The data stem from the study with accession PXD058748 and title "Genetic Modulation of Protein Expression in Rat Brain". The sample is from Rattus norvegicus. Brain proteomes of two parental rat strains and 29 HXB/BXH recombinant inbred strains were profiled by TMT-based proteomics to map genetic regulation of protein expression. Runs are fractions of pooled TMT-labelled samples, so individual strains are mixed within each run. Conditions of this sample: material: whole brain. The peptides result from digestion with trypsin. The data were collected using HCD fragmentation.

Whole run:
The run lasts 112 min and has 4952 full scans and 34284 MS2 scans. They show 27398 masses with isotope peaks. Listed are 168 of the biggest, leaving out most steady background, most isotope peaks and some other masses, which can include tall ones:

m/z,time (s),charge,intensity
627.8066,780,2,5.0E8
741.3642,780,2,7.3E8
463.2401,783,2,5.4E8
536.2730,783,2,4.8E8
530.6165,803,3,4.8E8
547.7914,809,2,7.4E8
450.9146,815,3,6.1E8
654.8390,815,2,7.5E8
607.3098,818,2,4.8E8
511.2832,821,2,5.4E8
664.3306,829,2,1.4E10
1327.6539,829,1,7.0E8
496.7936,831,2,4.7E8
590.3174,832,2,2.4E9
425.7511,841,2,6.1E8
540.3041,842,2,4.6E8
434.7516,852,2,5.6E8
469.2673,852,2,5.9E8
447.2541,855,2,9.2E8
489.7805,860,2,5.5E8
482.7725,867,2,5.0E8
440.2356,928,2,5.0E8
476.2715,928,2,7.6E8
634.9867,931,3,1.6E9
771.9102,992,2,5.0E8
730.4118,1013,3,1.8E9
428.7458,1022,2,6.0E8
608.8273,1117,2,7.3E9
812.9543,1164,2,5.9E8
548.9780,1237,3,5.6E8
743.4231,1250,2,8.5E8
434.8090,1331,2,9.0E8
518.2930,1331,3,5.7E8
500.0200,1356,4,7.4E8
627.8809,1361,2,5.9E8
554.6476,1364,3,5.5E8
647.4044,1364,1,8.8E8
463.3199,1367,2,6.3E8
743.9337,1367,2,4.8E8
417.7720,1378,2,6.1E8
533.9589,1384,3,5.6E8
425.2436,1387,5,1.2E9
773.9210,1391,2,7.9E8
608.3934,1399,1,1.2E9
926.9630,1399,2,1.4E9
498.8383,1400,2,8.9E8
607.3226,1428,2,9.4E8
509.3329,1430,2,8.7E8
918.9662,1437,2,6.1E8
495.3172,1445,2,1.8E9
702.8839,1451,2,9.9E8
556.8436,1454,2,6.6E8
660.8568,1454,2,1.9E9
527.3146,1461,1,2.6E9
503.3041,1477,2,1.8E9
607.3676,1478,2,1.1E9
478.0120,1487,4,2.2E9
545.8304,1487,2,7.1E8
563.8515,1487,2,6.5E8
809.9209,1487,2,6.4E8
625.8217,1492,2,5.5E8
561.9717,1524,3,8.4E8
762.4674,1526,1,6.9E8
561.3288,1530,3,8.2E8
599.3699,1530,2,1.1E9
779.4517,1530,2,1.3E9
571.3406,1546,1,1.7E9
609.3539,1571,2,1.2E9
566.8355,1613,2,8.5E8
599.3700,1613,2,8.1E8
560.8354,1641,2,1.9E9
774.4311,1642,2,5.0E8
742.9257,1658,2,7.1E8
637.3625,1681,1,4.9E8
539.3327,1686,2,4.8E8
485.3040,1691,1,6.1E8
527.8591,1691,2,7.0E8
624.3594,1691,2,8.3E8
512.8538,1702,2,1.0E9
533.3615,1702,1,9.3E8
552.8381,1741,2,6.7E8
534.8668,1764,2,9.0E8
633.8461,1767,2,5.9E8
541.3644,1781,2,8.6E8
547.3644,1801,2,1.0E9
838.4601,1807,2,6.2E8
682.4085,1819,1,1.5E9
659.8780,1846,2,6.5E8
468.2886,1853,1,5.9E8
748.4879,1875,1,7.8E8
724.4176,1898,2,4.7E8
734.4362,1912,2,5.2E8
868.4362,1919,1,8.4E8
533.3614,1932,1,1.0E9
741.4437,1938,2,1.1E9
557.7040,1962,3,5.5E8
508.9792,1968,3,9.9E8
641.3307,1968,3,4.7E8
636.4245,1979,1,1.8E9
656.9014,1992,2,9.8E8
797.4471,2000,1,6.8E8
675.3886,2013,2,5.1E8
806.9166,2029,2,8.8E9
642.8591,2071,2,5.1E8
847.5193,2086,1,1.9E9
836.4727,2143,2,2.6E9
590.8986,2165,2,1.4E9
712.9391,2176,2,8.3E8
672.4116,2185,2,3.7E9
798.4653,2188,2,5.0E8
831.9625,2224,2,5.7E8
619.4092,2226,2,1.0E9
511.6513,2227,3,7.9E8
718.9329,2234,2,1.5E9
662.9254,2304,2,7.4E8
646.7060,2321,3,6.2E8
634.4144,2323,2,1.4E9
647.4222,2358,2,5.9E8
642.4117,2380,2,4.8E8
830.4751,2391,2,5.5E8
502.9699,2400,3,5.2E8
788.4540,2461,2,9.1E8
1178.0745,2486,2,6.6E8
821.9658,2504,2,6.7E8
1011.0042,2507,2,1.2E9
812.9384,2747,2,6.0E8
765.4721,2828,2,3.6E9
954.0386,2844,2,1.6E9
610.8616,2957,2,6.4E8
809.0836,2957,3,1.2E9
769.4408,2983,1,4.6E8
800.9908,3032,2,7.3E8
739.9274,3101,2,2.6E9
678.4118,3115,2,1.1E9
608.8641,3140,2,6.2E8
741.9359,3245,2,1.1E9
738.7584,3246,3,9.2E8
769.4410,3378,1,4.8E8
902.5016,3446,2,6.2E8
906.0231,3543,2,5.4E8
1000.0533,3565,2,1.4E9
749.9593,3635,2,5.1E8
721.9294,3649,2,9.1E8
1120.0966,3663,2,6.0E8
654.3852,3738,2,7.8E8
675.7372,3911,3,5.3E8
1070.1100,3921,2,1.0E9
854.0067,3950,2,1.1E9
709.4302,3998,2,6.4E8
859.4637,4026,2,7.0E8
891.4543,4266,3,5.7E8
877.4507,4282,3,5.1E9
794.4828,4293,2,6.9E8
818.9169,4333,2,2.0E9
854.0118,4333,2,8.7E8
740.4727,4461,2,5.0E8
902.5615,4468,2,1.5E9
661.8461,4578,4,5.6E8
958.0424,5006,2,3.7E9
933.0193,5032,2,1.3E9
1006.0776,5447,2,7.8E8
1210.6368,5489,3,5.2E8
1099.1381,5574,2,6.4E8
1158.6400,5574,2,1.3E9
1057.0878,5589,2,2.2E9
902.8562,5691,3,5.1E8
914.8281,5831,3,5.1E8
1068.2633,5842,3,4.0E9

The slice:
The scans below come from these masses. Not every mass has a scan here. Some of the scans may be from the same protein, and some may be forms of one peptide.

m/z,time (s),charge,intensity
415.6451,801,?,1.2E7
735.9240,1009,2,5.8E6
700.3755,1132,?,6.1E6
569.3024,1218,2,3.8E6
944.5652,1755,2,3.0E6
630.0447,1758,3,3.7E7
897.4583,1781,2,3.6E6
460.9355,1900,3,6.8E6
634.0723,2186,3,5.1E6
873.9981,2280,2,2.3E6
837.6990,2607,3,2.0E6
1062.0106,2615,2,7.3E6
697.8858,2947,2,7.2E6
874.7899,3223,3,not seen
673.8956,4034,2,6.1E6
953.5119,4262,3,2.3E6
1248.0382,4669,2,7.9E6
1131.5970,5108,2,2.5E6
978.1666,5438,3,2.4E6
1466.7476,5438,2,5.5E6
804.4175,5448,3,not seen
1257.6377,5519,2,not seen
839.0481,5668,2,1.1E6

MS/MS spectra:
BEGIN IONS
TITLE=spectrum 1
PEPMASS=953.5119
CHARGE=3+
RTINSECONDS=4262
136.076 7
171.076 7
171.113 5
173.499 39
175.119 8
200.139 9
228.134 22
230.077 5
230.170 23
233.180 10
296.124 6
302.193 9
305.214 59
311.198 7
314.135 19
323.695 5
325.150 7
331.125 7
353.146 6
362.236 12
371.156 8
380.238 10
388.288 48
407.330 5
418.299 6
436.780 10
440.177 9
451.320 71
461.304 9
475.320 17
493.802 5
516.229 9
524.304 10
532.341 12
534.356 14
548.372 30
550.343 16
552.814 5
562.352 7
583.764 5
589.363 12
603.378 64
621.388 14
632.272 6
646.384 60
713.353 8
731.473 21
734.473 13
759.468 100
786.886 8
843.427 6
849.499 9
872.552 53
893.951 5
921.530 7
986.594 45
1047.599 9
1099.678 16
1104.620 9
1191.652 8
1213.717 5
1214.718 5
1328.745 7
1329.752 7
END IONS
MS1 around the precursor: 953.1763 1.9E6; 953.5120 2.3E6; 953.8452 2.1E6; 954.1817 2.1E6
Peak labels: y1 = 451.320, b1 = 362.236, b2 = 475.320, b3 = 532.341, b4 = 589.363, b5 = 646.384, b6 = 759.468, b7 = 872.552, b8 = 986.594, b9 = 1099.678, b10 = 1213.717, b11 = 1328.745, y2-CH4SO = 534.356, y3-CH4SO = 621.388, y4-CH4SO = 734.473, y5-CH4SO = 849.499, y7-CH4SO = 1047.599, y8-CH4SO = 1104.620, y9-CH4SO = 1191.652, a6 = 731.473, internal LGG = 228.134, internal PTD-H2O = 296.124, internal PTD = 314.135, internal NDT = 331.125, internal GPTD = 371.156, whole tag = 305.214, b10 isotope = 1214.718, b11 isotope = 1329.752
Shortlist: {"[TMTpro]-GLGGGLLNLNDTSSSGPTDLSM[Oxidation]K[TMTpro]": "90%"}

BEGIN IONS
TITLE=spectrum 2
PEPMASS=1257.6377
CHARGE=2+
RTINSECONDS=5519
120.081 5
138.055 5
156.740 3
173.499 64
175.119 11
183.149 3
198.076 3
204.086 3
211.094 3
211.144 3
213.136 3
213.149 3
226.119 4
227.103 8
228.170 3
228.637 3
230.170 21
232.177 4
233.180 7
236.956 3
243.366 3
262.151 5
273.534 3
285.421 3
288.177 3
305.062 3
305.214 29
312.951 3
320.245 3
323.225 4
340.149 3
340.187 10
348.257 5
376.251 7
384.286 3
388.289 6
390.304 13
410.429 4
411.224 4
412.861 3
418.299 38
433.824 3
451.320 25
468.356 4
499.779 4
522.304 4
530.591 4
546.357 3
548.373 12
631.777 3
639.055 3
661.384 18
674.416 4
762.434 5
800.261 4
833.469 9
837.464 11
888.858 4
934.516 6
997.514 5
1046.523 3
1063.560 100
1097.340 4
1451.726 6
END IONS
Peak labels: y1 = 175.119, y2 = 262.151, y4 = 522.304, y7 = 837.464, y9 = 1063.560, b1 = 418.299, b2 = 546.357, b3 = 661.384, b4 = 762.434, b5 = 833.469, b6 = 934.516, b11 = 1451.726, a1 = 390.304, internal PE = 227.103, internal PEL = 340.187, F immonium = 120.081, whole tag = 305.214
Shortlist: {"[TMTpro]-LQDTATATTEDPELMAFLSR": "99%"}

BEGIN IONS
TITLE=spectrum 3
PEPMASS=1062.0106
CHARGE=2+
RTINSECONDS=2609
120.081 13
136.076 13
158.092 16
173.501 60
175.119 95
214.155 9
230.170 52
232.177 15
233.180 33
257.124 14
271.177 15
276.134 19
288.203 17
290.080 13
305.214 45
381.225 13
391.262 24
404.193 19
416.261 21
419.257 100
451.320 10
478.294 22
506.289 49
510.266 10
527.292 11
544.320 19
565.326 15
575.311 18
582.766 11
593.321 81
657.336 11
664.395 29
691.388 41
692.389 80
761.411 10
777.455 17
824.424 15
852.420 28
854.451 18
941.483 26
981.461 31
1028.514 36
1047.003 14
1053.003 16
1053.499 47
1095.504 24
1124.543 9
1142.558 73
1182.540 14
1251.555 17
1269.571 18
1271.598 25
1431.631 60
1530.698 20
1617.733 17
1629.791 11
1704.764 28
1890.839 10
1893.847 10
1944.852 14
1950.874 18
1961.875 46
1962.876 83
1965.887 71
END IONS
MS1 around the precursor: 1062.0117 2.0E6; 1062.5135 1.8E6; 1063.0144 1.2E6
Peak labels: y1 = 175.119, y2 = 288.203, y3 = 416.261, y4 = 544.320, y5 = 691.388, y6 = 854.451, y7 = 941.483, y8 = 1028.514, y9 = 1142.558, y10 = 1271.598, y11 = 1431.631, y12 = 1530.698, y13 = 1617.733, y14 = 1704.764, b1 = 419.257, b2 = 506.289, b3 = 593.321, b4 = 692.389, b5 = 852.420, b6 = 981.461, b7 = 1095.504, b8 = 1182.540, b9 = 1269.571, y1-NH3 = 158.092, y2-NH3 = 271.177, y4-NH3 = 527.292, y9-H2O = 1124.543, b3-H2O = 575.311, b9-H2O = 1251.555, a1 = 391.262, a2 = 478.294, a3 = 565.326, a4 = 664.395, a5 = 824.424, prec-H2O 2+ = 1053.003, prec-NH3 2+ = 1053.499, internal QQ = 257.124, internal FQ = 276.134, internal C[Carbamidomethyl]E = 290.080, internal FQQ = 404.193, F immonium = 120.081, Y immonium = 136.076, whole tag = 305.214
Shortlist: {"[TMTpro]-NSSVC[Carbamidomethyl]ENSSYFQQLR": "99%"}

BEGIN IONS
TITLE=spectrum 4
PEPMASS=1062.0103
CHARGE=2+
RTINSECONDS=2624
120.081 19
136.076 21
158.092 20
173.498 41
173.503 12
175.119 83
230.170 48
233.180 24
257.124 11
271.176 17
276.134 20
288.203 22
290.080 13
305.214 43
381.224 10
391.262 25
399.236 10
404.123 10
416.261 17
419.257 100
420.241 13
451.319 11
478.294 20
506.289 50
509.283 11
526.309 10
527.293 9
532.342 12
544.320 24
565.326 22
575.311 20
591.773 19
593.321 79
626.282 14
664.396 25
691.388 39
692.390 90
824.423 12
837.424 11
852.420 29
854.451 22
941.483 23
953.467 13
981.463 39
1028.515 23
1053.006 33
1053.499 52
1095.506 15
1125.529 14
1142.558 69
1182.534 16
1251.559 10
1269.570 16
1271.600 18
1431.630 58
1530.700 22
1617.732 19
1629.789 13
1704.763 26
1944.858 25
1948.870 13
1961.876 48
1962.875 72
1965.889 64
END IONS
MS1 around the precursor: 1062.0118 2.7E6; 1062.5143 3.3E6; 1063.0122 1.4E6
The same precursor as scan 3 and at about the same time. Recurring here: scan 3's y7, y8, y9, y10, y11, y12, y13 and y14.
Peak labels: y1 = 175.119, y2 = 288.203, y3 = 416.261, y4 = 544.320, y5 = 691.388, y6 = 854.451, y7 = 941.483, y8 = 1028.515, y9 = 1142.558, y10 = 1271.600, y11 = 1431.630, y12 = 1530.700, y13 = 1617.732, y14 = 1704.763, b1 = 419.257, b2 = 506.289, b3 = 593.321, b4 = 692.390, b5 = 852.420, b6 = 981.463, b7 = 1095.506, b8 = 1182.534, b9 = 1269.570, y1-NH3 = 158.092, y2-NH3 = 271.176, y3-NH3 = 399.236, y4-H2O = 526.309, y4-NH3 = 527.293, y6-NH3 = 837.424, y9-NH3 = 1125.529, b3-H2O = 575.311, b9-H2O = 1251.559, a1 = 391.262, a2 = 478.294, a3 = 565.326, a4 = 664.396, a5 = 824.423, a6 = 953.467, prec-H2O 2+ = 1053.006, prec-NH3 2+ = 1053.499, internal QQ = 257.124, internal FQ = 276.134, internal C[Carbamidomethyl]E = 290.080, internal C[Carbamidomethyl]EN = 404.123, F immonium = 120.081, Y immonium = 136.076, whole tag = 305.214
Shortlist: {"[TMTpro]-NSSVC[Carbamidomethyl]ENSSYFQQLR": "99%"}

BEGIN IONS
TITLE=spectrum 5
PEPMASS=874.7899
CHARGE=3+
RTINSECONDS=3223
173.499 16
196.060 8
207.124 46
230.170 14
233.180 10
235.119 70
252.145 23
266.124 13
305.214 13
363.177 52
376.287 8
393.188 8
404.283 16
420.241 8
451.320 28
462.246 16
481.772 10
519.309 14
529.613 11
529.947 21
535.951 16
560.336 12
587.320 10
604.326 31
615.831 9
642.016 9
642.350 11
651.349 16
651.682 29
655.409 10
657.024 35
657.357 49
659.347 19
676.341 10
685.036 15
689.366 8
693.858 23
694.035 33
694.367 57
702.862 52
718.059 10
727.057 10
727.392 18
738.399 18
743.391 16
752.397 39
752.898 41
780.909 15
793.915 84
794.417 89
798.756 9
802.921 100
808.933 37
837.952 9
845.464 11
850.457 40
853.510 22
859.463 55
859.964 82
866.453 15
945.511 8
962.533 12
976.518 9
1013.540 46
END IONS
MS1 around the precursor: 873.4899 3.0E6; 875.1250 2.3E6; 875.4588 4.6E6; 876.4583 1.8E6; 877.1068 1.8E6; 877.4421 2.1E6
Peak labels: b1 = 420.241, b6 = 962.533, b6 2+ = 481.772, b8 2+ = 587.320, b9 2+ = 615.831, b10 2+ = 659.347, b11 2+ = 702.862, b12 2+ = 752.397, b13 2+ = 802.921, b14 2+ = 859.463, b16 2+ = 976.518, b6-NH3 = 945.511, b11-H2O 2+ = 693.858, b12-H2O 2+ = 743.391, b13-H2O 2+ = 793.915, b14-H2O 2+ = 850.457, internal PHQ = 363.177, internal PHQV = 462.246, internal PHQVVD = 676.341, whole tag = 305.214, b12 2+ isotope = 752.898, b13-H2O 2+ isotope = 794.417, b14 2+ isotope = 859.964
Shortlist: {"[TMTpro]-DRPAAFPNGSSVTLPHQVVDNP": "90%"}

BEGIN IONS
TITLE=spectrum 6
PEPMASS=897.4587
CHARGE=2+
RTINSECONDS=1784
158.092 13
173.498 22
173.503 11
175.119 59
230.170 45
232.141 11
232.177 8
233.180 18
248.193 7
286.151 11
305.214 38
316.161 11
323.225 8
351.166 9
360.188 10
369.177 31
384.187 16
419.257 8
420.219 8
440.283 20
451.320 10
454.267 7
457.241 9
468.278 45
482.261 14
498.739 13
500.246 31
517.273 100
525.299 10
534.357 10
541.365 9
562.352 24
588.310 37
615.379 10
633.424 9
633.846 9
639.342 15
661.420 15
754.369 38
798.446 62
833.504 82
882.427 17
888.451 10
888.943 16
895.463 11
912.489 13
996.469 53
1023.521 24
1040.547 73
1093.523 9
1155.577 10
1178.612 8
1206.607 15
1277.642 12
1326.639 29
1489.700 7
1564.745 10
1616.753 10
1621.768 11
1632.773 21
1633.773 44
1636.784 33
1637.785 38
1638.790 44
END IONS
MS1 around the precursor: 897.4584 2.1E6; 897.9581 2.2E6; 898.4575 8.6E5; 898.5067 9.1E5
Peak labels: y1 = 175.119, y2 = 232.141, y4 = 420.219, y5 = 517.273, y6 = 588.310, y8 = 798.446, y9 = 912.489, y10 = 1040.547, y11 = 1155.577, y13 = 1326.639, b1 = 468.278, b2 = 525.299, b3 = 639.342, b4 = 754.369, b5 = 882.427, b6 = 996.469, b7 = 1093.523, b8 = 1206.607, b9 = 1277.642, y1-NH3 = 158.092, y3-NH3 = 316.161, y5-NH3 = 500.246, y9-NH3 = 895.463, y10-NH3 = 1023.521, a1 = 440.283, a8 = 1178.612, prec-H2O 2+ = 888.451, prec-NH3 2+ = 888.943, whole tag = 305.214
Shortlist: {"[TMTpro]-YGNDQNPLAPSTGR": "99%"}

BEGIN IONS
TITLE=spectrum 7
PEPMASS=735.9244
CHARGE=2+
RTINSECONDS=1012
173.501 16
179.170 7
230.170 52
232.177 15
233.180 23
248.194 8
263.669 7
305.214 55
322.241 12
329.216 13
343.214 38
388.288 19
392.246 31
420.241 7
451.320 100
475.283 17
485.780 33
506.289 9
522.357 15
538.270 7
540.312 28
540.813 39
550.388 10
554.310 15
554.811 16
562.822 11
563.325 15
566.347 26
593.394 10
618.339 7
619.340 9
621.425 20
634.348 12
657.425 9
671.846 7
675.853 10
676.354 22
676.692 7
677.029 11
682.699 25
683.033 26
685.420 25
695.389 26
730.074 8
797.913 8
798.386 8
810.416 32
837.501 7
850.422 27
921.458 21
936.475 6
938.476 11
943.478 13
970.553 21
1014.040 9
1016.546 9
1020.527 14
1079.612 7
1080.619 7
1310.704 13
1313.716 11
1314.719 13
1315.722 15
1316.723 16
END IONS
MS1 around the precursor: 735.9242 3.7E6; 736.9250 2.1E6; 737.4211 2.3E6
Peak labels: y1 = 451.320, y2 = 550.388, y3 = 621.425, y5 = 837.501, b1 = 392.246, b2 = 506.289, b3 = 634.348, b5 = 850.422, b6 = 921.458, b7 = 1020.527, whole tag = 305.214
Shortlist: {"[TMTpro]-SNQTDAVK[TMTpro]": "98%"}

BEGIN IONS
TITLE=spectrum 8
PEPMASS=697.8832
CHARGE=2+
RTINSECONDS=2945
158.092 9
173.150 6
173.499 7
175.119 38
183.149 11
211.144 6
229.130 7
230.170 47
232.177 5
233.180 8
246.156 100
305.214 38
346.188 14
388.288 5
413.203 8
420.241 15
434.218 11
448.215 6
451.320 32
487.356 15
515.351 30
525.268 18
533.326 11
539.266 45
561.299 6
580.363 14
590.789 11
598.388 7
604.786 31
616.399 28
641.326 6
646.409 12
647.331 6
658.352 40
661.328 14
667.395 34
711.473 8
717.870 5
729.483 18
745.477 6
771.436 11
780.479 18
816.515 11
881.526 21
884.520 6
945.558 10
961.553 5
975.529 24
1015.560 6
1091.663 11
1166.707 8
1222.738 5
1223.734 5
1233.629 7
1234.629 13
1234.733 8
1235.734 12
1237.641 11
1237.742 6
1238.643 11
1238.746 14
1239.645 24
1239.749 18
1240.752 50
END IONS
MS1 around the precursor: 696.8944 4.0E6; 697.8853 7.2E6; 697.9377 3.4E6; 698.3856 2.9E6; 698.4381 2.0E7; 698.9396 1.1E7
Peak labels: y1 = 175.119, y3 = 434.218, y8 = 975.529, b1 = 420.241, b2 = 533.326, b3 = 646.409, b4 = 745.477, b6 = 961.553, y1-NH3 = 158.092, whole tag = 305.214
Shortlist: {"[TMTpro]-DLIVSEMQR": "90%"}

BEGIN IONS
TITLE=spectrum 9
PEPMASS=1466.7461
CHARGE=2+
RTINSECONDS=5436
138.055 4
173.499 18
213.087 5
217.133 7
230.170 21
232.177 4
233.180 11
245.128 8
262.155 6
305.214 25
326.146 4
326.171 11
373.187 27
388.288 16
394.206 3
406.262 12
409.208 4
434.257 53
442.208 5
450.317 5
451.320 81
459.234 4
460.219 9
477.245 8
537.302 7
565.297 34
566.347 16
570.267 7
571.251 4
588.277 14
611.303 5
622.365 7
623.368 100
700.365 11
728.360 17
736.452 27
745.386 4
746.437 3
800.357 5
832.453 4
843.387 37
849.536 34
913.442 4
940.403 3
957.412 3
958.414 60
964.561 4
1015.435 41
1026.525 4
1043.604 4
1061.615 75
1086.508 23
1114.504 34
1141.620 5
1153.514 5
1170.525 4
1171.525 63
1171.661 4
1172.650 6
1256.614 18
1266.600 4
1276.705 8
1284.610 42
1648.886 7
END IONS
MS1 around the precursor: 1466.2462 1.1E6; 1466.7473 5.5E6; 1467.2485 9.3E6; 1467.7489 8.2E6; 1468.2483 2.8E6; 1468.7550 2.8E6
Peak labels: y1 = 451.320, y2 = 566.347, y3 = 623.368, y4 = 736.452, y5 = 849.536, y6 = 964.561, y7 = 1061.615, y9 = 1276.705, y12 = 1648.886, b1 = 434.257, b2 = 565.297, b3 = 728.360, b4 = 843.387, b5 = 958.414, b6 = 1015.435, b7 = 1114.504, b8 = 1171.525, b9 = 1284.610, y7-H2O = 1043.604, y8-H2O = 1171.661, y8-NH3 = 1172.650, b5-H2O = 940.403, b8-H2O = 1153.514, b9-H2O = 1266.600, a1 = 406.262, a2 = 537.302, a3 = 700.365, a7 = 1086.508, a9 = 1256.614, internal PD = 213.087, internal PF-CO = 217.133, internal PF = 245.128, internal PDL = 326.171, internal PFQ = 373.187, internal PFQS = 460.219, internal PFQSQ = 588.277, internal PDLIGD = 611.303, whole tag = 305.214
Shortlist: {"[TMTpro]-EMYDDGVGLPFQSQPDLIGDK[TMTpro]": "99%"}

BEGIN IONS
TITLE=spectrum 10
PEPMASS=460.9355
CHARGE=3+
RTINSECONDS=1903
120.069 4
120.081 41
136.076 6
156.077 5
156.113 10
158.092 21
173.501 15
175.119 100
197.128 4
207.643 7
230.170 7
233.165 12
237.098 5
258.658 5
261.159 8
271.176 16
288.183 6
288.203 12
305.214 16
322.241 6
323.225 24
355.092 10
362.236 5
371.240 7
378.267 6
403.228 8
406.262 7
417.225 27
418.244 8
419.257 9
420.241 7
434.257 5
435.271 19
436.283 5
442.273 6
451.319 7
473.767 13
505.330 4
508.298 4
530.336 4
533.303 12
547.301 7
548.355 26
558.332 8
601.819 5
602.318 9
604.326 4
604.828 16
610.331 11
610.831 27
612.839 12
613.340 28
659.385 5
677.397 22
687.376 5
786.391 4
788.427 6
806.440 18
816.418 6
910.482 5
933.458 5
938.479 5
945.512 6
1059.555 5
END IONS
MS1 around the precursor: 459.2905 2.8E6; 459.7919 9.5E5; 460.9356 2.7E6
Peak labels: y1 = 175.119, y2 = 288.203, y3 = 435.271, y4 = 548.355, y5 = 677.397, y6 = 806.440, b1 = 419.257, b2 2+ = 288.183, b4 2+ = 417.225, b5 2+ = 473.767, b6 2+ = 547.301, y1-NH3 = 158.092, y2-NH3 = 271.176, y3-NH3 = 418.244, y5-H2O = 659.385, y6-H2O = 788.427, y7-NH3 = 945.512, b2-NH3 = 558.332, b3-NH3 = 687.376, b4-NH3 = 816.418, internal LF-CO = 233.165, internal LF = 261.159, F immonium = 120.081, whole tag = 305.214
Shortlist: {"[TMTpro]-NREELFLR": "99%"}

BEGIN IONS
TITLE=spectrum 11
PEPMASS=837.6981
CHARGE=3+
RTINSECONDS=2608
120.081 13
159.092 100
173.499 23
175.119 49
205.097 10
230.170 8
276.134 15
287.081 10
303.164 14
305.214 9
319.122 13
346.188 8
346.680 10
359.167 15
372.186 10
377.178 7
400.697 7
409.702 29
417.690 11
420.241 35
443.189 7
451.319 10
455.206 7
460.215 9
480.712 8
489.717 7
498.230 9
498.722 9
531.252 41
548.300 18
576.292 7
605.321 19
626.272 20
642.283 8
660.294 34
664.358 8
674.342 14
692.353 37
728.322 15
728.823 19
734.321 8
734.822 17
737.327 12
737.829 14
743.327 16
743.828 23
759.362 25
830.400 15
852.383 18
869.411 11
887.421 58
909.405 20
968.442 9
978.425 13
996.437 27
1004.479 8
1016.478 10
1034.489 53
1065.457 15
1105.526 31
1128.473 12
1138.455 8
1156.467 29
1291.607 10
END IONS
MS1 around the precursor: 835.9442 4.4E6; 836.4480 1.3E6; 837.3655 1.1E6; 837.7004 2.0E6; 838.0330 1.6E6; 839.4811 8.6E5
Peak labels: y1 = 175.119, y3 = 377.178, b1 = 420.241, b2 = 548.300, b3 = 605.321, b4 = 692.353, b5 = 852.383, b6 = 909.405, b7 = 996.437, b8 = 1156.467, y3-H2O = 359.167, y4-CH4SO = 460.215, y5-CH4SO = 531.252, y6-CH4SO = 660.294, y7-CH4SO = 759.362, y8-CH4SO = 830.400, y9-CH4SO = 887.421, y10-CH4SO = 1034.489, y11-CH4SO = 1105.526, y12-CH4SO = 1291.607, b4-H2O = 674.342, b7-H2O = 978.425, b8-H2O = 1138.455, a4 = 664.358, a7 = 968.442, a8 = 1128.473, internal AFG = 276.134, F immonium = 120.081, W immonium = 159.092, whole tag = 305.214
Shortlist: {"[TMTpro]-DQGSC[Carbamidomethyl]GSC[Carbamidomethyl]WAFGAVEAM[Oxidation]SDR": "90%"}

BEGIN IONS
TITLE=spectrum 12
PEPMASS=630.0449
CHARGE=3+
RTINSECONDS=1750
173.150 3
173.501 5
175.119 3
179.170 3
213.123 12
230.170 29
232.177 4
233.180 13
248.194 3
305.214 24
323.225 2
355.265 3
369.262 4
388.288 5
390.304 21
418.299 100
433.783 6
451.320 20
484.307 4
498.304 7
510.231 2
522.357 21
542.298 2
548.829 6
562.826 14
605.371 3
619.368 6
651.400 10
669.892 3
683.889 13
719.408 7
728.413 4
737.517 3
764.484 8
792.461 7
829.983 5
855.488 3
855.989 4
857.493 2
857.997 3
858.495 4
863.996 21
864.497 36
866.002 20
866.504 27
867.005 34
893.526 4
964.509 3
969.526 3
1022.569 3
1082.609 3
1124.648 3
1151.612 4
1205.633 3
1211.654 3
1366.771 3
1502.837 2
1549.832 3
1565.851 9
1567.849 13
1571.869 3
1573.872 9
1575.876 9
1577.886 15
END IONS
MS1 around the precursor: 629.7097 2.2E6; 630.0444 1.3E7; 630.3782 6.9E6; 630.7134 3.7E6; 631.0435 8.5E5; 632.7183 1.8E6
Peak labels: y1 = 451.320, y2 = 522.357, y3 = 651.400, y4 = 764.484, y5 = 893.526, y6 = 1022.569, y7 = 1151.612, b1 = 737.517, b1 2+ = 369.262, b2 2+ = 433.783, b3 2+ = 498.304, b4 = 1124.648, b4 2+ = 562.826, b5 2+ = 619.368, b6 = 1366.771, b6 2+ = 683.889, b7 2+ = 719.408, whole tag = 305.214
Shortlist: {"[TMTpro]-K[TMTpro]EEELEAK[TMTpro]": "99%"}

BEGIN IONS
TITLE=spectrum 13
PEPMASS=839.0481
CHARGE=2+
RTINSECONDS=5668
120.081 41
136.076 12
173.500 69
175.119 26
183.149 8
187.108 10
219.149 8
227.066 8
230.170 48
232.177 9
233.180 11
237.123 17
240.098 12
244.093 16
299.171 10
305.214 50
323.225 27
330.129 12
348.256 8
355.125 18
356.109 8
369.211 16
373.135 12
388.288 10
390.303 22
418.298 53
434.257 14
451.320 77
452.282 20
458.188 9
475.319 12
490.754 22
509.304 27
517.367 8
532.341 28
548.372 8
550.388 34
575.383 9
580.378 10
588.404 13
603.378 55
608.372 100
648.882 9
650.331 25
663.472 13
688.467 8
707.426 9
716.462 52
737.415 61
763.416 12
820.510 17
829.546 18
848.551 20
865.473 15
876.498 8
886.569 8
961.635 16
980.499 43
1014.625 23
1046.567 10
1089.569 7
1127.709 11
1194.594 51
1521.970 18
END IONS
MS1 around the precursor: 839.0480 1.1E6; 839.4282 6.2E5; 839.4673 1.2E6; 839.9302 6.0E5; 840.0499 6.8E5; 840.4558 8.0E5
Peak labels: y1 = 451.320, y2 = 550.388, y3 = 663.472, y5 = 848.551, y6 = 961.635, b1 = 418.298, b2 = 532.341, b3 = 603.378, b4 = 716.462, b5 = 829.546, b6 = 886.569, b7 = 1014.625, b8 = 1127.709, a1 = 390.303, a3 = 575.383, a4 = 688.467, internal NAI = 299.171, whole tag = 305.214
Shortlist: {"[TMTpro]-LNAILGQIVK[TMTpro]": "99%"}

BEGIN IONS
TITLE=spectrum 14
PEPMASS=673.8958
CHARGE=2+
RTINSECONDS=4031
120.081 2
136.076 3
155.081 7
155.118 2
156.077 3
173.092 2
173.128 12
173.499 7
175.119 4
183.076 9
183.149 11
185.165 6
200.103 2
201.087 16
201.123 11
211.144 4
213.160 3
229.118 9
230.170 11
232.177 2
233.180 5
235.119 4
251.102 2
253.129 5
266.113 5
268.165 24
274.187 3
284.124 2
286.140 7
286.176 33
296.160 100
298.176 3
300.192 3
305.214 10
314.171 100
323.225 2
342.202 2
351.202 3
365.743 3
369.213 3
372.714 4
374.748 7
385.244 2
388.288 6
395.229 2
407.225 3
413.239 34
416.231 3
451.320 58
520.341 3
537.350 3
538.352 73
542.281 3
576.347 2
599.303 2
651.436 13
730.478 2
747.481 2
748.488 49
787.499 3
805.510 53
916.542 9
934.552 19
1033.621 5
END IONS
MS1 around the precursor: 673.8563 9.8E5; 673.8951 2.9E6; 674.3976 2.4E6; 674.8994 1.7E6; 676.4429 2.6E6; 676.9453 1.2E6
Peak labels: y1 = 451.320, y2 = 538.352, y3 = 651.436, y4 = 748.488, y5 = 805.510, y6 = 934.552, y7 = 1033.621, b2 = 201.087, b3 = 314.171, b4 = 413.239, b5 = 542.281, b6 = 599.303, y2-H2O = 520.341, y4-H2O = 730.478, y5-H2O = 787.499, y6-H2O = 916.542, b2-H2O = 183.076, b3-H2O = 296.160, b4-H2O = 395.229, a2 = 173.092, a3 = 286.176, a4 = 385.244, internal GP = 155.081, internal SI-CO = 173.128, internal PL-CO = 183.149, internal IV-CO = 185.165, internal SI = 201.123, internal PL = 211.144, internal IV = 213.160, internal VE = 229.118, internal EGP-H2O = 266.113, internal GPL = 268.165, internal EGP = 284.124, internal VEG = 286.140, internal PLS = 298.176, internal SIV = 300.192, internal IVE = 342.202, whole tag = 305.214
Shortlist: {"[Acetyl]-ASIVEGPLSK[TMTpro]": "99%"}

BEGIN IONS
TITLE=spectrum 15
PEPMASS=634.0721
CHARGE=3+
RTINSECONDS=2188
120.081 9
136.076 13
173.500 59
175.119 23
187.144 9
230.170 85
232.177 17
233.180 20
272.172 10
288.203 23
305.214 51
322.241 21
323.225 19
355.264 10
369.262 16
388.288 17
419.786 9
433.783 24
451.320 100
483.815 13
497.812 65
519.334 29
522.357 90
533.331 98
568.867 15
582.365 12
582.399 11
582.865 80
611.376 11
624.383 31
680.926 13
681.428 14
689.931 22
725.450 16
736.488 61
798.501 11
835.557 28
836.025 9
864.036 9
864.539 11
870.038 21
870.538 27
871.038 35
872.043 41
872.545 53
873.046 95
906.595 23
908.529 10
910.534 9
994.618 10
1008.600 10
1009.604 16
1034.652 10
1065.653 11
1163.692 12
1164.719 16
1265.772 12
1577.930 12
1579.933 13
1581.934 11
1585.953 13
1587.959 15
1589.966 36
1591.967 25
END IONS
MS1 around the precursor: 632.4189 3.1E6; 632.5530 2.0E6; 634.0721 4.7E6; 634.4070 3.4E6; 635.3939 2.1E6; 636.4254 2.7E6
Peak labels: y1 = 451.320, y2 = 522.357, y4 = 736.488, y5 = 835.557, y6 = 906.595, y7 = 1034.652, y8 = 1163.692, b1 2+ = 369.262, b2 2+ = 433.783, b3 = 994.618, b3 2+ = 497.812, b4 = 1065.653, b4 2+ = 533.331, b5 = 1164.719, b5 2+ = 582.865, b6 = 1265.772, b7 2+ = 689.931, b8 2+ = 725.450, b6-H2O 2+ = 624.383, b7-H2O 2+ = 680.926, whole tag = 305.214, b7-H2O 2+ isotope = 681.428
Shortlist: {"[TMTpro]-K[TMTpro]EQAVTLAK[TMTpro]": "99%"}

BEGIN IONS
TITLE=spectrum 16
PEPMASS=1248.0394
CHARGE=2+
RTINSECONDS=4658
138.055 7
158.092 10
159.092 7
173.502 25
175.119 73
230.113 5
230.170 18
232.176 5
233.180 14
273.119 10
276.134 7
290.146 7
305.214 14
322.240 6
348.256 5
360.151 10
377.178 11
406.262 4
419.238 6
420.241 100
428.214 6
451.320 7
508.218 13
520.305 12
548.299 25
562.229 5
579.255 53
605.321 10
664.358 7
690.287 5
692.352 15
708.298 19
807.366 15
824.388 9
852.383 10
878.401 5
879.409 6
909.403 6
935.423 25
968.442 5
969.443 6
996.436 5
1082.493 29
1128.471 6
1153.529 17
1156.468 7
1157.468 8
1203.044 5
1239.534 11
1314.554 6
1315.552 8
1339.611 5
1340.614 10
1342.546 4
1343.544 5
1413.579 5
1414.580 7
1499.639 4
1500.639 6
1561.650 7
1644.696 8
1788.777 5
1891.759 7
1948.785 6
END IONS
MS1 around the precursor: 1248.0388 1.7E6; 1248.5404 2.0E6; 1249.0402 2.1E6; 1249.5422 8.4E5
Relative to scan 11, the neutral mass is about 16.01 Da lighter. Shared peaks include that scan's b3, b4, b5, b6, b7, b8, y1 and y3.
Peak labels: y1 = 175.119, y2 = 290.146, y3 = 377.178, y4 = 508.218, y5 = 579.255, y6 = 708.298, y7 = 807.366, y8 = 878.401, y9 = 935.423, y10 = 1082.493, y11 = 1153.529, y12 = 1339.611, y13 = 1499.639, b1 = 420.241, b2 = 548.299, b3 = 605.321, b4 = 692.352, b5 = 852.383, b6 = 909.403, b7 = 996.436, b8 = 1156.468, b9 = 1342.546, b10 = 1413.579, y1-NH3 = 158.092, y2-NH3 = 273.119, y3-NH3 = 360.151, y5-NH3 = 562.229, y6-H2O = 690.287, a2 = 520.305, a4 = 664.358, a5 = 824.388, a7 = 968.442, a8 = 1128.471, a9 = 1314.554, prec-NH3 2+ = 1239.534, internal AFG = 276.134, W immonium = 159.092, whole tag = 305.214, y8 isotope = 879.409, a7 isotope = 969.443, b8 isotope = 1157.468, a9 isotope = 1315.552, b9 isotope = 1343.544, b10 isotope = 1414.580, y13 isotope = 1500.639
Shortlist: {"[TMTpro]-DQGSC[Carbamidomethyl]GSC[Carbamidomethyl]WAFGAVEAMSDR": "99%"}

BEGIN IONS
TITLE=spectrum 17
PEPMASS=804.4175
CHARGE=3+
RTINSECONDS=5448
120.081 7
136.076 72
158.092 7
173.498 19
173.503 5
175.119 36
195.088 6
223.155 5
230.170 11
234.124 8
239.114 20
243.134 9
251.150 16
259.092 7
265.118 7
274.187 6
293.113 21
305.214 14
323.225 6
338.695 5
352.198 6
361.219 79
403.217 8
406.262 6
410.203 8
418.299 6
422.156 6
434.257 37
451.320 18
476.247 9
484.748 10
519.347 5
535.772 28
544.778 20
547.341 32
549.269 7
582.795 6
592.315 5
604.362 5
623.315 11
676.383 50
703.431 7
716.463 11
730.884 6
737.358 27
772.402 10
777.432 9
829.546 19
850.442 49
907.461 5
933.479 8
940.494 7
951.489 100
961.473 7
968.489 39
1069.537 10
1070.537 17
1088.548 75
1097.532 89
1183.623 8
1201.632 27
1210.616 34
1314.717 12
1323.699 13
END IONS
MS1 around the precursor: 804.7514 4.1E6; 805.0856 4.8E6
Peak labels: y1 = 175.119, y2 = 274.187, y3 = 361.219, y4 = 476.247, y5 = 623.315, y6 = 737.358, y7 = 850.442, y8 = 951.489, y9 = 1088.548, y9 2+ = 544.778, y10 = 1201.632, y11 = 1314.717, b1 = 434.257, b2 = 547.341, b3 = 676.383, b5 = 968.489, b6 = 1097.532, b7 = 1210.616, b8 = 1323.699, b9 2+ = 730.884, b15 2+ = 1069.537, y1-NH3 = 158.092, y8-H2O = 933.479, y9-H2O = 1070.537, y9-H2O 2+ = 535.772, y10-H2O = 1183.623, y10-H2O 2+ = 592.315, b10-H2O 2+ = 772.402, a1 = 406.262, a2 = 519.347, a5 = 940.494, internal LH-CO = 223.155, internal HT = 239.114, internal IE = 243.134, internal LH = 251.150, internal EE = 259.092, internal EY-CO = 265.118, internal EY = 293.113, internal LHT = 352.198, internal EEY = 422.156, F immonium = 120.081, Y immonium = 136.076, whole tag = 305.214
Shortlist: {"[TMTpro]-EIEEYELLHTLNFDSVR": "99%"}

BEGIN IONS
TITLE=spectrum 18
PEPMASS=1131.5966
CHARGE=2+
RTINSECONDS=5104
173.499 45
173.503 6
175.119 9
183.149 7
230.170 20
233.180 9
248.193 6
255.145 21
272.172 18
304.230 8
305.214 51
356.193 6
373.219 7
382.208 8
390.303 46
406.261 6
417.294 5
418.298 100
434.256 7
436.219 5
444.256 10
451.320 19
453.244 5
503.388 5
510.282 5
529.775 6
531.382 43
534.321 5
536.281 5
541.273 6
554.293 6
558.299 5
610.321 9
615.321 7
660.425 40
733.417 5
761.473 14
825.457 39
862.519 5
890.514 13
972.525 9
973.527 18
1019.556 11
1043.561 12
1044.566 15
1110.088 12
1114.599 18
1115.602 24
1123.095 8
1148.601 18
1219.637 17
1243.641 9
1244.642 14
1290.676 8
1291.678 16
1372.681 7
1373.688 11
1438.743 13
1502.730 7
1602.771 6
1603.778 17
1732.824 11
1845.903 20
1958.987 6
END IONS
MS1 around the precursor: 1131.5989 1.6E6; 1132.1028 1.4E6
Peak labels: y1 = 175.119, y2 = 272.172, y3 = 373.219, y4 = 444.256, y5 = 558.299, y6 = 615.321, y8 = 825.457, y9 = 972.525, y10 = 1043.561, y11 = 1114.599, y12 = 1243.641, y13 = 1372.681, y15 = 1602.771, b1 = 418.298, b2 = 531.382, b3 = 660.425, b4 = 761.473, b5 = 890.514, b6 = 1019.556, b7 = 1148.601, b8 = 1219.637, b9 = 1290.676, y2-NH3 = 255.145, y3-NH3 = 356.193, y5-NH3 = 541.273, a1 = 390.303, a2 = 503.388, a5 = 862.519, prec-NH3 2+ = 1123.095, internal PLGN = 382.208, internal PLGNA = 453.244, internal PLGNAT = 554.293, whole tag = 305.214, y10 isotope = 1044.566, y11 isotope = 1115.602, y13 isotope = 1373.688
Shortlist: {"[TMTpro]-LLETEEEAAFPLGNATPR": "99%"}

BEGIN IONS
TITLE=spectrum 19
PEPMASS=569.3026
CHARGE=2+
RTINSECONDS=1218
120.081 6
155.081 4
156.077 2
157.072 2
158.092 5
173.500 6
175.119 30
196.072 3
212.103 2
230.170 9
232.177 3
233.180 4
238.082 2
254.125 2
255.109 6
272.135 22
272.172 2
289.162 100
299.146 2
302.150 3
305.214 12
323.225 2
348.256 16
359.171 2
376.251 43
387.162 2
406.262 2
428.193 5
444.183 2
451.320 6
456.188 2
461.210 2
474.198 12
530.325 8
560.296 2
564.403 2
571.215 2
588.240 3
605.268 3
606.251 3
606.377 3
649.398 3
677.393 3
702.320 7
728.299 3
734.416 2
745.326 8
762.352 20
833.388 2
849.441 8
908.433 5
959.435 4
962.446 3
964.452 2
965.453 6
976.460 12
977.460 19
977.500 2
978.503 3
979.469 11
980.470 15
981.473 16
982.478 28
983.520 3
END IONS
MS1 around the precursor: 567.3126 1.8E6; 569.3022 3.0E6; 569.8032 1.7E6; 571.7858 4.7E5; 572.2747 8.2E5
Peak labels: y1 = 175.119, y2 = 289.162, y4 = 461.210, y7 = 762.352, b1 = 376.251, b3 = 530.325, b4 = 677.393, b5 = 734.416, b6 = 849.441, y1-NH3 = 158.092, y2-NH3 = 272.135, y3-NH3 = 387.162, y4-NH3 = 444.183, y7-NH3 = 745.326, a1 = 348.256, a4 = 649.398, prec-H2O 2+ = 560.296, internal PG = 155.081, internal PGF = 302.150, internal PGFG = 359.171, internal PGFGD = 474.198, internal PGFGDN = 588.240, F immonium = 120.081, whole tag = 305.214
Shortlist: {"[TMTpro]-APGFGDNR": "99%"}

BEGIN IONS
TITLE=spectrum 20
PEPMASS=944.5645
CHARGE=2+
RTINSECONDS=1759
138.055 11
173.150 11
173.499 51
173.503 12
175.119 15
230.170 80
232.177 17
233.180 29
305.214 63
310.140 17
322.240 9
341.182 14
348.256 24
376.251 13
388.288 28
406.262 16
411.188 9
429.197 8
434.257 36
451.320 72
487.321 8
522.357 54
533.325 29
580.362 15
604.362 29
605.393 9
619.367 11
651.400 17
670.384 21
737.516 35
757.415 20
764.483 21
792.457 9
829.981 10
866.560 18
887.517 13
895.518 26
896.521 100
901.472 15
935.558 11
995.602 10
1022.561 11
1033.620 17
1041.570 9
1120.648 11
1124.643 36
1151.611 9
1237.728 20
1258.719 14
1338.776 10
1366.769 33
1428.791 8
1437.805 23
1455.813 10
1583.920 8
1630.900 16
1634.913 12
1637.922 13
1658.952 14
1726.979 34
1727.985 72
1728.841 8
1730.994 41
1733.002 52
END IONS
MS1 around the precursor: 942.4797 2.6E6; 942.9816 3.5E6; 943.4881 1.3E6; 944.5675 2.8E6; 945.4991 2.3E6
Same neutral mass as scan 12, in a different charge state and at about the same time. The peaks in common include that scan's b5 2+, b6, y1, y2, y3, y4, y6 and y7.
Peak labels: y1 = 451.320, y2 = 522.357, y3 = 651.400, y4 = 764.483, y6 = 1022.561, y7 = 1151.611, b1 = 737.516, b2 = 866.560, b3 = 995.602, b4 = 1124.643, b5 = 1237.728, b5 2+ = 619.367, b6 = 1366.769, b7 = 1437.805, a6 = 1338.776, prec-H2O 2+ = 935.558, whole tag = 305.214
Shortlist: {"[TMTpro]-K[TMTpro]EEELEAK[TMTpro]": "99%"}

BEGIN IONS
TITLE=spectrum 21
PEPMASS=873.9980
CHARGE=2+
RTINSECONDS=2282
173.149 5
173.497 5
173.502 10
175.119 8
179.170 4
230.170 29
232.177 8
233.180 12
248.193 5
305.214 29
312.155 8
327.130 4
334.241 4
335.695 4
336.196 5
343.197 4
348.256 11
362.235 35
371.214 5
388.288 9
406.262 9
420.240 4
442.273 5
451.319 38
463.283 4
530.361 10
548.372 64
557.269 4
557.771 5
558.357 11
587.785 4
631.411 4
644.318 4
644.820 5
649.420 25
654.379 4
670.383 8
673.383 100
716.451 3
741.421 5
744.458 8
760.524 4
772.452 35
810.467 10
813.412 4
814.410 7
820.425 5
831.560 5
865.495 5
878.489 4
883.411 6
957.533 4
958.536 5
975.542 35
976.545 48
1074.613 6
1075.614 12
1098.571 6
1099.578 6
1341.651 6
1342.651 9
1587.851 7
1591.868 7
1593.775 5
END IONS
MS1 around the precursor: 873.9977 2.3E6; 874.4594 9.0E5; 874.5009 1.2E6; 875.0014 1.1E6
Peak labels: y1 = 451.319, y2 = 548.372, y3 = 649.420, y6 = 878.489, y7 = 975.542, y8 = 1074.613, b1 = 362.235, b3 = 558.357, b4 = 673.383, b5 = 772.452, b9 = 1098.571, y3-H2O = 631.411, y7-H2O = 957.533, a1 = 334.241, a3 = 530.361, a5 = 744.458, internal PVD = 312.155, internal PGGD = 327.130, whole tag = 305.214, y7-H2O isotope = 958.536, b9 isotope = 1099.578
Shortlist: {"[TMTpro]-GPVDVPGGDTPK[TMTpro]": "99%"}

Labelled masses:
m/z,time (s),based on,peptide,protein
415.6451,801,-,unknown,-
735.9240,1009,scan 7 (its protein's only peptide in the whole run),[TMTpro]-SNQTDAVK[TMTpro],Tubgcp4 (rests on one peptide)
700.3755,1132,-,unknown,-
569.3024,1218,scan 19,[TMTpro]-APGFGDNR,Hspd1
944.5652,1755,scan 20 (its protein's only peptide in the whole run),[TMTpro]-K[TMTpro]EEELEAK[TMTpro],Fam107a (rests on one peptide)
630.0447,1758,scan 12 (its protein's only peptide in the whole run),[TMTpro]-K[TMTpro]EEELEAK[TMTpro],Fam107a (rests on one peptide)
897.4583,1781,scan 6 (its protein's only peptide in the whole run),[TMTpro]-YGNDQNPLAPSTGR,Bfar (rests on one peptide)
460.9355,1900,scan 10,[TMTpro]-NREELFLR,Atp11c
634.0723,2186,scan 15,[TMTpro]-K[TMTpro]EQAVTLAK[TMTpro],Sucla2
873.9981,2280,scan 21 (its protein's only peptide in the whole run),[TMTpro]-GPVDVPGGDTPK[TMTpro],Slc38a10 (rests on one peptide)
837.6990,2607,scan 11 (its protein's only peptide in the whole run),[TMTpro]-DQGSC[Carbamidomethyl]GSC[Carbamidomethyl]WAFGAVEAM[Oxidation]SDR,Ctsb (rests on one peptide)
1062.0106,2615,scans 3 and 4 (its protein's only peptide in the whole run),[TMTpro]-NSSVC[Carbamidomethyl]ENSSYFQQLR,Nt5c3b (rests on one peptide)
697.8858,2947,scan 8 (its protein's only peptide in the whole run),[TMTpro]-DLIVSEMQR,Arhgef11 (rests on one peptide)
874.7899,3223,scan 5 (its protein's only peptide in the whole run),[TMTpro]-DRPAAFPNGSSVTLPHQVVDNP,Adcy3 (rests on one peptide)
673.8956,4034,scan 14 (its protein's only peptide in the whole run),[Acetyl]-ASIVEGPLSK[TMTpro],Osbpl9 (rests on one peptide)
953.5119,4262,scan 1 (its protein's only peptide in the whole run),[TMTpro]-GLGGGLLNLNDTSSSGPTDLSM[Oxidation]K[TMTpro],Nol4 (rests on one peptide)
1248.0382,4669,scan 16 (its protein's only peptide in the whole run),[TMTpro]-DQGSC[Carbamidomethyl]GSC[Carbamidomethyl]WAFGAVEAMSDR,Ctsb (rests on one peptide)
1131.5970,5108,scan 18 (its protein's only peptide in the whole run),[TMTpro]-LLETEEEAAFPLGNATPR,Aoc3 (rests on one peptide)
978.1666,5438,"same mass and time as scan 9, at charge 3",[TMTpro]-EMYDDGVGLPFQSQPDLIGDK[TMTpro],Oga
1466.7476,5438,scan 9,[TMTpro]-EMYDDGVGLPFQSQPDLIGDK[TMTpro],Oga
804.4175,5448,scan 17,[TMTpro]-EIEEYELLHTLNFDSVR,Atp11c
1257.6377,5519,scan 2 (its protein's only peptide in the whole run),[TMTpro]-LQDTATATTEDPELMAFLSR,Fut11 (rests on one peptide)
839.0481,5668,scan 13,[TMTpro]-LNAILGQIVK[TMTpro],Gria1

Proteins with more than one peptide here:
- Scans 10 and 17: 2 peptides of Phospholipid-transporting ATPase (Atp11c, D3ZFC5). These scans cover residues 457-464 and 528-544 of its 1151 residues.